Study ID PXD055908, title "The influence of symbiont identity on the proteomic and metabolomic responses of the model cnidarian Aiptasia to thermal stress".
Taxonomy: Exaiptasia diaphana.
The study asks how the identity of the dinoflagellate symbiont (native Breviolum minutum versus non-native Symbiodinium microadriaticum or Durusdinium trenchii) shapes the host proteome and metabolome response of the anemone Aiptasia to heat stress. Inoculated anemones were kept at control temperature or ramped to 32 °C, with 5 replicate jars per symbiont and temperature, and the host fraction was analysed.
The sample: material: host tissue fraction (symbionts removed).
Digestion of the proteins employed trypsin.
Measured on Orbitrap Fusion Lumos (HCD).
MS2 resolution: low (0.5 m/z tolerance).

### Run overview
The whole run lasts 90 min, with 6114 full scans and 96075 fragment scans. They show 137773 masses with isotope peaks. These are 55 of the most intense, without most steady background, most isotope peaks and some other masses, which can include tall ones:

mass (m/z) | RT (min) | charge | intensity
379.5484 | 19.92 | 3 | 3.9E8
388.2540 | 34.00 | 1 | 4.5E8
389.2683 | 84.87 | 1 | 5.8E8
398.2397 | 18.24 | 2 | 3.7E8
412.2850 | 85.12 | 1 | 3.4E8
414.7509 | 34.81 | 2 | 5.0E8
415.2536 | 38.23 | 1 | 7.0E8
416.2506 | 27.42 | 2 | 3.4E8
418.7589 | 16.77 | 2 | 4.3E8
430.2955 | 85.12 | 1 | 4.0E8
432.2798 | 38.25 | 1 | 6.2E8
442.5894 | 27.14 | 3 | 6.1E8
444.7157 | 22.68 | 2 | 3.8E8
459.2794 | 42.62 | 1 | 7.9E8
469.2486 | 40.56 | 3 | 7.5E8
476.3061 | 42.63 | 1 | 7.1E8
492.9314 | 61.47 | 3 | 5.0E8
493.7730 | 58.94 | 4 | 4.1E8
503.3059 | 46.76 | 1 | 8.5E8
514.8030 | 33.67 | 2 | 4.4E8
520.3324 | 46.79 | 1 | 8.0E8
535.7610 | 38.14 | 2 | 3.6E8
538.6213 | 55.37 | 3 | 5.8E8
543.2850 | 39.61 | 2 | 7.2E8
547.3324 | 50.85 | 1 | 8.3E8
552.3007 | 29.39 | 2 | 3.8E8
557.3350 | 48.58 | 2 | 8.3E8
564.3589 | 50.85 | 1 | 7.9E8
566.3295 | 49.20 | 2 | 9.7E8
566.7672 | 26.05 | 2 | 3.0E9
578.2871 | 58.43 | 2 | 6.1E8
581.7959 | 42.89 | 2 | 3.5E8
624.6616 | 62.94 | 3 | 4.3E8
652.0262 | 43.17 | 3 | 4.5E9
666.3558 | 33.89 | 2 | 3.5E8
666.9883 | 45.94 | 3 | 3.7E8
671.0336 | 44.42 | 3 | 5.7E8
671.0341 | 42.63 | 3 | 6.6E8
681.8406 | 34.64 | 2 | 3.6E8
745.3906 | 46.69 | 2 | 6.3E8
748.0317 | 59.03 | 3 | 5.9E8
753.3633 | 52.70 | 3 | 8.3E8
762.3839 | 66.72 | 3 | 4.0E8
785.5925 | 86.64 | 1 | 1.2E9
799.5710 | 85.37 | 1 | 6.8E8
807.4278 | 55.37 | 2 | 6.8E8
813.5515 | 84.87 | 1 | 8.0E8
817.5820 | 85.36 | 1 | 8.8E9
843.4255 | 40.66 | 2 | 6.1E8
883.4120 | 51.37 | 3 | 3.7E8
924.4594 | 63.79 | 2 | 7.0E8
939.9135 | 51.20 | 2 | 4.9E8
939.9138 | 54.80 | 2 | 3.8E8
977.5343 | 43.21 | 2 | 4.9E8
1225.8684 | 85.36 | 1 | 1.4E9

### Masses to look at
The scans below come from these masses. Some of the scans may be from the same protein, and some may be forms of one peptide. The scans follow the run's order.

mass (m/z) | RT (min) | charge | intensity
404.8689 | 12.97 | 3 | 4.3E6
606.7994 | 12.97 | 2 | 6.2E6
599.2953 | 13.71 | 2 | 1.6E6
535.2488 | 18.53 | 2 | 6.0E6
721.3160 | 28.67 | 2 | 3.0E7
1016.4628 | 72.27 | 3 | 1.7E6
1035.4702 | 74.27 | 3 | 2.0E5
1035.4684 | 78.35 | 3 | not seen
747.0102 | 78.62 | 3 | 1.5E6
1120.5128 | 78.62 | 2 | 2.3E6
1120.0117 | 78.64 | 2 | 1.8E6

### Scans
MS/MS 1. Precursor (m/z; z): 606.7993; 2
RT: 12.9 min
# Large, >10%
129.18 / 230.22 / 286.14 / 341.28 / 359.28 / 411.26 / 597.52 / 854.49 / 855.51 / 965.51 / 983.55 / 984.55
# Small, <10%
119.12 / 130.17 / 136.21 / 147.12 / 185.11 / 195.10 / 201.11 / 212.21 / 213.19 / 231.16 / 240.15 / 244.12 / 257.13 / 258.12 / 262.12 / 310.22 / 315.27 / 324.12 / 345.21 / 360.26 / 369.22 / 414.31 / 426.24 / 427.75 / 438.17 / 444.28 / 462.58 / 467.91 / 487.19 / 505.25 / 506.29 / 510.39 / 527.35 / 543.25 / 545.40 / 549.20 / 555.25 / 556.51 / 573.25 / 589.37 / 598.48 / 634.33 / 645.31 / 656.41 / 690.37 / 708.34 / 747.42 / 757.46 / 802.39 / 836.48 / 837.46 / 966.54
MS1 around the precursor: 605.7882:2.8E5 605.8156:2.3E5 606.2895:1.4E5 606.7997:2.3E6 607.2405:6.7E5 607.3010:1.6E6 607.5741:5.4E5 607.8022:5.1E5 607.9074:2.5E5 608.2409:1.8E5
Likeliest peptide: TKEPC[Carbamidomethyl]SVTYK
Estimated confidence: very strong, 99%
Source protein: WSC domain-containing protein (A0A913XL14)
Fragment matches:
y1-H2O 129.18
immonium Y 136.21
y1 147.12
b2-H2O 212.21
b2 230.22
y2 310.22
b3-H2O 341.28
b3 359.28
b3 iso1 360.26
y3 411.26
y7++ 427.75
y4 510.39
y9++ 556.51
y5 597.52
y6 757.46
b7 802.39
y7-H2O 836.48
y7 854.49
y7 iso1 855.51
y8-H2O 965.51
y8 983.55
y8 iso1 984.55

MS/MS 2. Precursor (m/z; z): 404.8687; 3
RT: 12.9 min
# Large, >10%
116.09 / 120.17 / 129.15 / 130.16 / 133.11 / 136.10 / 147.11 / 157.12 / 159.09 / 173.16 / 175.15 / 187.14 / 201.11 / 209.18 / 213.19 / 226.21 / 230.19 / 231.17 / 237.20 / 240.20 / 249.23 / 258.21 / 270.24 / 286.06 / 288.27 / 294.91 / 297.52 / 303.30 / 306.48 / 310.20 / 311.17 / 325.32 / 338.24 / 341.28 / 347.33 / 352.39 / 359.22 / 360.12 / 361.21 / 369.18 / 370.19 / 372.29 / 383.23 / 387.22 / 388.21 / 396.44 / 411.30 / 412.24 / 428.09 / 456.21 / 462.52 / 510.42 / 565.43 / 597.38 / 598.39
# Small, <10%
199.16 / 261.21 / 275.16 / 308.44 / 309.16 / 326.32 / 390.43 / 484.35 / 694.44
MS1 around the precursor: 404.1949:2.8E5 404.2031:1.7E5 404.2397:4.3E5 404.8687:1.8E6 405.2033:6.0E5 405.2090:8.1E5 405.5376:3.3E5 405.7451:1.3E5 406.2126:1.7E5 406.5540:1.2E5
The same neutral mass as scan 1, at another charge and at about the same time. The peaks in common include scan 1's b2, b3, y1, y2, y3, y4 and y5.
Likeliest peptide: TKEPC[Carbamidomethyl]SVTYK
Estimated confidence: very strong, 99%
Source protein: WSC domain-containing protein (A0A913XL14)
Fragment matches:
y1-H2O 129.15
immonium Y 136.10
y1 147.11
b2-NH3 213.19
b2 230.19
y2 310.20
b6++ 352.39
b3 359.22
y3 411.30
y3 iso1 412.24
b4 456.21
y4 510.42
y5 597.38
y5 iso1 598.39

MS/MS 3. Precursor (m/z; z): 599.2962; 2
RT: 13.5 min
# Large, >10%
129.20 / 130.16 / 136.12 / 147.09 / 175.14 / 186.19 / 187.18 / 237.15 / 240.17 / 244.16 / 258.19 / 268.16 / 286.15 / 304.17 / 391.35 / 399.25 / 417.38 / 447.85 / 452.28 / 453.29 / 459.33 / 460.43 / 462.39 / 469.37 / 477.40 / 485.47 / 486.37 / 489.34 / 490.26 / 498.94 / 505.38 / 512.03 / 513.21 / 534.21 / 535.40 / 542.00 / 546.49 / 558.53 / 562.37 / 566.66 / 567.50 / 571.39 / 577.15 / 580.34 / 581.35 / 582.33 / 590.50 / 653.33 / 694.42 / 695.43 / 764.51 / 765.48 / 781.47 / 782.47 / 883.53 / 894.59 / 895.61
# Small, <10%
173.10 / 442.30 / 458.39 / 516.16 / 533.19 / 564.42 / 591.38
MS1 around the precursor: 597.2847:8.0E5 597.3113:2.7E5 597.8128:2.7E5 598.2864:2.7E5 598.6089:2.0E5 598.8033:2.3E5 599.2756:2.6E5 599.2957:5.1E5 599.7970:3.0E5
Likeliest peptide: DSTISNYGGRK
Estimated confidence: very strong, 99%
Source protein: WSC domain-containing protein (A0A913XL14)
Fragment matches:
y1-H2O 129.20
immonium Y 136.12
y1 147.09
a2 175.14
b3-H2O 286.15
b3 304.17
b4-H2O 399.25
y4 or b4 417.38
y8++ 447.85
y10++ 542.00
y5 580.34
precursor-H2O++ 590.50
y6 694.42
y6 iso1 695.43
y7 781.47
y7 iso1 782.47
y8 894.59
y8 iso1 895.61

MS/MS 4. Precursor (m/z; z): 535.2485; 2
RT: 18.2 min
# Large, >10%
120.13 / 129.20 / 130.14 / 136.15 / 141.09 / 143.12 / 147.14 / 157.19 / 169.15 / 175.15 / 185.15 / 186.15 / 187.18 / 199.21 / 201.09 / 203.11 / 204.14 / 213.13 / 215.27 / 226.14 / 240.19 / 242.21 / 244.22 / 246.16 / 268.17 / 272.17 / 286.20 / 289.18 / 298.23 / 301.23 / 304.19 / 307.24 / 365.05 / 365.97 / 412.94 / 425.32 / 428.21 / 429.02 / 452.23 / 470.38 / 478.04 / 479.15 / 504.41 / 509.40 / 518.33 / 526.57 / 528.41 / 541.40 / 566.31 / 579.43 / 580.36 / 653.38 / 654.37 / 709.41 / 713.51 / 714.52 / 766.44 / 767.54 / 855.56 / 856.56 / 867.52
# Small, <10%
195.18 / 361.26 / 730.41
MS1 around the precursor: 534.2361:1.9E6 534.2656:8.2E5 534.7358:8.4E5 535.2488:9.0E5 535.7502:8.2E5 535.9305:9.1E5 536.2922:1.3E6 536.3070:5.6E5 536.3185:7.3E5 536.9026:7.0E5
Relative to scan 3, this peptide measures about 128.10 Da lighter. The peaks in common include that scan's b3. Moved by the same mass: scan 3's y5 to 452.23 (y4 here), y6 to 566.31 (y5 here), y7 to 653.38 (y6 here), y8 to 766.44 (y7 here).
Likeliest peptide: DSTISNYGGR
Estimated confidence: very strong, 99%
Source protein: WSC domain-containing protein (A0A913XL14)
Fragment matches:
immonium Y 136.15
y1-H2O 157.19
y1 or a2 175.15
b2-H2O 185.15
b2 203.11
y3-NH3 272.17
b3-H2O 286.20
y3 289.18
b3 304.19
y4 452.23
b5 504.41
precursor-H2O++ 526.57
y5 566.31
y6 653.38
y6 iso1 654.37
y7 766.44
y7 iso1 767.54
y8 867.52

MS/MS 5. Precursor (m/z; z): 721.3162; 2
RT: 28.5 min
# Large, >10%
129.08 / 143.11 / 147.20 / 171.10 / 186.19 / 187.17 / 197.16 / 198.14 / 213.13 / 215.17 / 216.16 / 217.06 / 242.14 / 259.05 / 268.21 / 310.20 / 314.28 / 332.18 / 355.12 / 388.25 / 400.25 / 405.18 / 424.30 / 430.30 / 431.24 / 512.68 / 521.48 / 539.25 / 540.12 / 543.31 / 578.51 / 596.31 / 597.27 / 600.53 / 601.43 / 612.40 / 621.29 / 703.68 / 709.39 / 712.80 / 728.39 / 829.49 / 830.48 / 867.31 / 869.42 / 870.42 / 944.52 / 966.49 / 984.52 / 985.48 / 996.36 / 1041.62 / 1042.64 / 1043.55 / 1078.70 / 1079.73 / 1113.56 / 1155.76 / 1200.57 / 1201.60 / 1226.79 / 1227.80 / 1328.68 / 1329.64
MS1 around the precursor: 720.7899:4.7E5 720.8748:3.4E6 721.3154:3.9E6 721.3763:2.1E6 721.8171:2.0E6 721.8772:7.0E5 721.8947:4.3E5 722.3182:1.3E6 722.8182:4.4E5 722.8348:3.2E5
Likeliest peptide: LGASEDC[Carbamidomethyl]LGDNYK
Estimated confidence: very strong, 99%
Source protein: WSC domain-containing protein (A0A913XL14)
Fragment matches:
y1-H2O 129.08
a2 143.11
y1 147.20
b2 171.10
b3 242.14
y2 310.20
y3 424.30
a5 430.30
y4 539.25
y5 596.31
y5 iso1 597.27
y6 709.39
y7 869.42
y7 iso1 870.42
y8-H2O 966.49
y8 984.52
y8 iso1 985.48
y9 1113.56
y10 1200.57
y10 iso1 1201.60
y12 1328.68
y12 iso1 1329.64

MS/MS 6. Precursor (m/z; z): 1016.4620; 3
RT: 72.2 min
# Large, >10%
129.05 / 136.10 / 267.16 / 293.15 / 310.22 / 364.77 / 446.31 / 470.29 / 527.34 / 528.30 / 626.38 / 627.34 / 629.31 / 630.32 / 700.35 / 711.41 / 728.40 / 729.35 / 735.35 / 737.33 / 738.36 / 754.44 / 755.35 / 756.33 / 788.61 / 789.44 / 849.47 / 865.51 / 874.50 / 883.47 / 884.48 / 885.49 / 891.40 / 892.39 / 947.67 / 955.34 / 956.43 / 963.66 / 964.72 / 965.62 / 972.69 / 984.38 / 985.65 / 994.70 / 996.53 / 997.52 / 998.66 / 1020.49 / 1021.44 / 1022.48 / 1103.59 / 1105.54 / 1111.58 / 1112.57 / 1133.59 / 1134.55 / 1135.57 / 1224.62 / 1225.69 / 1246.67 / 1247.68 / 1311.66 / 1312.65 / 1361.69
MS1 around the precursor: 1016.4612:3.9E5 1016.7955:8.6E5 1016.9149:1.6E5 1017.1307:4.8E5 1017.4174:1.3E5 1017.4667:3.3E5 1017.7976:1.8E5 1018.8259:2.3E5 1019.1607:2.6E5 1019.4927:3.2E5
Likeliest peptide: HETNFVYEIIDNTC[Carbamidomethyl]SLDIEQVGC[Carbamidomethyl]YK
Estimated confidence: very strong, 99%
Source protein: WSC domain-containing protein (A0A913XL14)
Fragment matches:
immonium Y 136.10
b2 267.16
y2 310.22
b6++ 364.77
b7++ 446.31
y3 470.29
y4 527.34
y4 iso1 528.30
y5 626.38
y5 iso1 627.34
b5 629.31
b5 iso1 630.32
b6-NH3 711.41
b6 728.40
b6 iso1 729.35
y6 754.44
y6 iso1 755.35
y7-H2O 865.51
b7-NH3 874.50
y7 883.47
y7 iso1 884.48
b7 891.40
b7 iso1 892.39
y8 996.53
y8 iso1 997.52
b8 1020.49
b8 iso1 1021.44
y9 1111.58
y9 iso1 1112.57
b9 1133.59
b9 iso1 1134.55
y10 1224.62
y10 iso1 1225.69
b10 1246.67
b10 iso1 1247.68
y11 1311.66
y11 iso1 1312.65
b11 1361.69

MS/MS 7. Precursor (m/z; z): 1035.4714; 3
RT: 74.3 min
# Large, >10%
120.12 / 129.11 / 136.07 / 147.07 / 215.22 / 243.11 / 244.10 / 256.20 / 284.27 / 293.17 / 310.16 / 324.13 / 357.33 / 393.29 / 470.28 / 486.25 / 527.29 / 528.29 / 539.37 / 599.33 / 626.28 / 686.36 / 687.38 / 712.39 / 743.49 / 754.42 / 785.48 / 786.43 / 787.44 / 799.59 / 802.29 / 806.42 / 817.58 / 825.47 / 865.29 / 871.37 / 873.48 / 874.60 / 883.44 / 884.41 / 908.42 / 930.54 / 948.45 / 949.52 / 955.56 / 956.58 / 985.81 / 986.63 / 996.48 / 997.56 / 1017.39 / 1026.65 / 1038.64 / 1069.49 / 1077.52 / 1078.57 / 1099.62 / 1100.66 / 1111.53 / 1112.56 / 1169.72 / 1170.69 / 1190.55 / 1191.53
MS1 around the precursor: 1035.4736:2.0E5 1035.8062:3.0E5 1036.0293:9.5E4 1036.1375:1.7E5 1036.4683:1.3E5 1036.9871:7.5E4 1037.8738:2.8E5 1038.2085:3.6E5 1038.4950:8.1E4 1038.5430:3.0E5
Compared with scan 6, the neutral mass is about 57.03 Da heavier. Shared peaks include that scan's y2, y3, y4, y5, y6, y7, y8 and y9. Moved by the same mass, divided by the ion's charge: that scan's b2 to 324.13, b5 to 686.36, b6 to 785.48, b6++ to 393.29, b7 to 948.45.
Likeliest peptide: H[Carbamidomethyl]ETNFVYEIIDNTC[Carbamidomethyl]SLDIEQVGC[Carbamidomethyl]YK
Estimated confidence: weak, 55%
Runners-up: [Carbamidomethyl]-HETNFVYEIIDNTC[Carbamidomethyl]SLDIEQVGC[Carbamidomethyl]YK [very weak, 10%]; HE[Carbamidomethyl]TNFVYEIIDNTC[Carbamidomethyl]SLDIEQVGC[Carbamidomethyl]YK [very weak, 10%]
Source protein: WSC domain-containing protein (A0A913XL14), if the peptide is right
Fragment matches (top candidate):
immonium F 120.12
y1-H2O 129.11
immonium Y 136.07
y1 147.07
y2 310.16
b2 324.13
b6++ 393.29
y3 470.28
y4 527.29
y4 iso1 528.29
b4 or b8++ 539.37
y5 626.28
b5 686.36
b5 iso1 687.38
y6 754.42
b6 785.48
b6 iso1 786.43
b13++ 817.58
y7 883.44
y7 iso1 884.41
b7 948.45
b7 iso1 949.52
y8 996.48
b8 1077.52
b8 iso1 1078.57
y9 1111.53
y9 iso1 1112.56
b9 1190.55
b9 iso1 1191.53

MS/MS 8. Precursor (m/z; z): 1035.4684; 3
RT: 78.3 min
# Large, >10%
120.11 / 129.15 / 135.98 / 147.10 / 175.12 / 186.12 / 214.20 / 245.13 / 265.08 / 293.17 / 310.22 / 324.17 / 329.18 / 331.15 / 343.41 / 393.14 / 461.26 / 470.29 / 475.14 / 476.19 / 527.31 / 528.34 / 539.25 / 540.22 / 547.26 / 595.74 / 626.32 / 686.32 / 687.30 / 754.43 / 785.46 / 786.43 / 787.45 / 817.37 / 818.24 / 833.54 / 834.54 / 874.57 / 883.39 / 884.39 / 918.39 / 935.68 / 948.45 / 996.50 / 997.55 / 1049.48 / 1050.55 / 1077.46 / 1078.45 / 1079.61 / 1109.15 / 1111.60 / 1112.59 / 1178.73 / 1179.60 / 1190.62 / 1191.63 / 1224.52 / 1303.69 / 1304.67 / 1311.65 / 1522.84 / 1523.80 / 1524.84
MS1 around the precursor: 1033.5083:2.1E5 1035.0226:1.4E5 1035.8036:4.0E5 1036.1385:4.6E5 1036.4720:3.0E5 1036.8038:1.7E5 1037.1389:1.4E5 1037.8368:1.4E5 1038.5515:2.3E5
Against scan 6, this peptide measures about 57.02 Da heavier. The peaks in common include that scan's y3, y4, y5, y6, y7, y8, y10 and y11. Shifted by that mass, divided by the ion's charge: scan 6's b2 to 324.17, b5 to 686.32, b6 to 785.46, b6++ to 393.14, b7 to 948.45.
Likeliest peptide: H[Carbamidomethyl]ETNFVYEIIDNTC[Carbamidomethyl]SLDIEQVGC[Carbamidomethyl]YK
Estimated confidence: weak, 50%
Runners-up: [Carbamidomethyl]-HETNFVYEIIDNTC[Carbamidomethyl]SLDIEQVGC[Carbamidomethyl]YK [very weak, 10%]; HE[Carbamidomethyl]TNFVYEIIDNTC[Carbamidomethyl]SLDIEQVGC[Carbamidomethyl]YK [very weak, 10%]
Source protein: WSC domain-containing protein (A0A913XL14), if the peptide is right
Fragment matches (top candidate):
immonium F 120.11
y1-H2O 129.15
immonium Y 135.98
y1 147.10
y2-NH3 293.17
y2 310.22
b2 324.17
b6++ 393.14
y3 470.29
y4 527.31
y4 iso1 528.34
b4 539.25
b9++ 595.74
y5 626.32
b5 686.32
y6 754.43
b6 785.46
b6 iso1 786.43
b13++ 817.37
y7 883.39
y7 iso1 884.39
b7 948.45
y8 996.50
a8 1049.48
b8 1077.46
b8 iso1 1078.45
y9 or b18++ 1111.60
b9 1190.62
b9 iso1 1191.63
y10 1224.52
b10 1303.69
b10 iso1 1304.67
y11 1311.65

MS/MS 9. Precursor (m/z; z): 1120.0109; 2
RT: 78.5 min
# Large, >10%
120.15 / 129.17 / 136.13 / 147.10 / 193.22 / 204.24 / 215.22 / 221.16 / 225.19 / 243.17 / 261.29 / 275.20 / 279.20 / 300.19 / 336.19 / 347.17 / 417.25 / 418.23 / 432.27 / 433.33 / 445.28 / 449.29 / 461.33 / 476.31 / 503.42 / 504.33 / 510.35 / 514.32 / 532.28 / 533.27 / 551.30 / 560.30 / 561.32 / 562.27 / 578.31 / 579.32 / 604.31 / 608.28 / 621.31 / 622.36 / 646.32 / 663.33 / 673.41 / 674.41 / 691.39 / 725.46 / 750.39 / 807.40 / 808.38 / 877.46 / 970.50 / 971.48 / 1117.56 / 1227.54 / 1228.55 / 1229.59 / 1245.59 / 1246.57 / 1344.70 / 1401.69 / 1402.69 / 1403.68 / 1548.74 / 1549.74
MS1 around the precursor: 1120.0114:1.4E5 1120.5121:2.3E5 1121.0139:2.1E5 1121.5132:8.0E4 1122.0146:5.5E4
Likeliest peptide: ELGYDLFGVQFYGEC[Carbamidomethyl]WAGK
Estimated confidence: very strong, 99%
Source protein: WSC domain-containing protein (A0A913XL14)
Fragment matches:
immonium F 120.15
y1-H2O 129.17
immonium Y 136.13
y1 147.10
y2 204.24
a2 215.22
b2-H2O 225.19
b2 243.17
y3 275.20
b3 300.19
b4-H2O 445.28
y4 461.33
b5-H2O 560.30
b5-H2O iso1 561.32
b5 578.31
y5-NH3 604.31
y5 621.31
y5 iso1 622.36
a6 663.33
b6-H2O 673.41
b6 691.39
y6 750.39
y7 807.40
y7 iso1 808.38
b8-H2O 877.46
y8 970.50
y8 iso1 971.48
y9 1117.56
y10-H2O 1227.54
y10 1245.59
y10 iso1 1246.57
y11 1344.70
y12 1401.69
y12 iso1 1402.69
y13 1548.74
y13 iso1 1549.74

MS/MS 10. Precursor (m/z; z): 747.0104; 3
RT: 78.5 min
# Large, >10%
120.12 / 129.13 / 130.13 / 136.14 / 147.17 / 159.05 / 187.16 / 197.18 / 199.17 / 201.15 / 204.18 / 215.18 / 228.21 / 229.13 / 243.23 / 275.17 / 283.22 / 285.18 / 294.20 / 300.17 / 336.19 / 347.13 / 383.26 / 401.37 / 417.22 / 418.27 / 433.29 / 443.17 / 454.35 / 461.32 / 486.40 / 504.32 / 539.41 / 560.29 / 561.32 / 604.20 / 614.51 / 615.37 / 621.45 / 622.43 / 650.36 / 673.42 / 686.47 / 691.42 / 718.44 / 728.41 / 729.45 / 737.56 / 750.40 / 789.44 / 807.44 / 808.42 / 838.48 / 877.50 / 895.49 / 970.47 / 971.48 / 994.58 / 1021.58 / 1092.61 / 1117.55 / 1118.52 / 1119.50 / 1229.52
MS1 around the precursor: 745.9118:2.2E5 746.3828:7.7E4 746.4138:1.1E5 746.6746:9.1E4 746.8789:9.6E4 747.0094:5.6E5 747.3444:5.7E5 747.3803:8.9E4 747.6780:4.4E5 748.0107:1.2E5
Same neutral mass as scan 9, at another charge and at about the same time. Recurring here: that scan's y2, y3, y4, y5, y6, y7, y8 and y9.
Likeliest peptide: ELGYDLFGVQFYGEC[Carbamidomethyl]WAGK
Estimated confidence: very strong, 99%
Source protein: WSC domain-containing protein (A0A913XL14)
Fragment matches:
immonium F 120.12
y1-H2O 129.13
immonium Y 136.14
y1 147.17
immonium W 159.05
y2-NH3 187.16
y2 204.18
a2 215.18
b2 243.23
y3 275.17
b3 300.17
y4 461.32
b5-H2O 560.29
b5-H2O iso1 561.32
y10-H2O++ 614.51
y5 621.45
y5 iso1 622.43
b6 691.42
y6 750.40
y7-H2O 789.44
y7 807.44
y7 iso1 808.42
b7 838.48
b8-H2O 877.50
b8 895.49
y8 970.47
y8 iso1 971.48
b9 994.58
y9 1117.55
y9 iso1 1118.52

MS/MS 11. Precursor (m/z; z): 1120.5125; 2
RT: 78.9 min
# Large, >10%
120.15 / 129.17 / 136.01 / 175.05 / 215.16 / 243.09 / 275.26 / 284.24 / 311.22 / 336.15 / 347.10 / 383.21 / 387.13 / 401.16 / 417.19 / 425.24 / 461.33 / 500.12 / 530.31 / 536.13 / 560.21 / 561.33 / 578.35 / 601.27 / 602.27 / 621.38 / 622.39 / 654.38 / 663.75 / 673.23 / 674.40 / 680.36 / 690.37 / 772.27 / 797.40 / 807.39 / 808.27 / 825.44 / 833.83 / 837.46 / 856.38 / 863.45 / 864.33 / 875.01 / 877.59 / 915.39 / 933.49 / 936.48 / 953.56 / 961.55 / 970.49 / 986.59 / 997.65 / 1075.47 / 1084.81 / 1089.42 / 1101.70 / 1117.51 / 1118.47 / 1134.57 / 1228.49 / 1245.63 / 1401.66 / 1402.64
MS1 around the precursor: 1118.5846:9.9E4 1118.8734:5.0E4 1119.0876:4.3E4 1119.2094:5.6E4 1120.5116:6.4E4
Likeliest peptide: ELGYDLFGVQFYGEC[Carbamidomethyl]WAGK as its M+1 isotope
Estimated confidence: very strong, 99%
Source protein: WSC domain-containing protein (A0A913XL14)
Fragment matches:
immonium F 120.15
y1-H2O 129.17
immonium Y 136.01
a2 215.16
b2 243.09
y3 275.26
y4 461.33
b5 578.35
y5 621.38
y7 807.39
y7 iso1 808.27
y8 970.49
y9 1117.51
y9 iso1 1118.47
y10 1245.63
y12 1401.66

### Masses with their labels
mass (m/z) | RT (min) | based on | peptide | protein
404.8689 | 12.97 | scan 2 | TKEPC[Carbamidomethyl]SVTYK | WSC domain-containing protein (A0A913XL14)
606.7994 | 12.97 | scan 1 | TKEPC[Carbamidomethyl]SVTYK | WSC domain-containing protein (A0A913XL14)
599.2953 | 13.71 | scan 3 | DSTISNYGGRK | WSC domain-containing protein (A0A913XL14)
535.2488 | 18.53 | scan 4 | DSTISNYGGR | WSC domain-containing protein (A0A913XL14)
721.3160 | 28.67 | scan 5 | LGASEDC[Carbamidomethyl]LGDNYK | WSC domain-containing protein (A0A913XL14)
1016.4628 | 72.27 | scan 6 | HETNFVYEIIDNTC[Carbamidomethyl]SLDIEQVGC[Carbamidomethyl]YK | WSC domain-containing protein (A0A913XL14)
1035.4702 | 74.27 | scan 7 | H[Carbamidomethyl]ETNFVYEIIDNTC[Carbamidomethyl]SLDIEQVGC[Carbamidomethyl]YK (uncertain) | WSC domain-containing protein (A0A913XL14), if the peptide is right
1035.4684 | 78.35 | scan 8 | H[Carbamidomethyl]ETNFVYEIIDNTC[Carbamidomethyl]SLDIEQVGC[Carbamidomethyl]YK (uncertain) | WSC domain-containing protein (A0A913XL14), if the peptide is right
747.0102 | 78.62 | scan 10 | ELGYDLFGVQFYGEC[Carbamidomethyl]WAGK | WSC domain-containing protein (A0A913XL14)
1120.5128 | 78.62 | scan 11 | ELGYDLFGVQFYGEC[Carbamidomethyl]WAGK as its M+1 isotope | WSC domain-containing protein (A0A913XL14)
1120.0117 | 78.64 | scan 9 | ELGYDLFGVQFYGEC[Carbamidomethyl]WAGK | WSC domain-containing protein (A0A913XL14)

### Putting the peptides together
- Scans 1, 2, 3, 4, 5, 6, 9, 10 and 11: 6 peptides of WSC domain-containing protein (A0A913XL14). These scans cover residues 25-34, 57-67, 90-108, 117-129 and 142-166 of its 442 residues. Scans 7 and 8 may belong here too.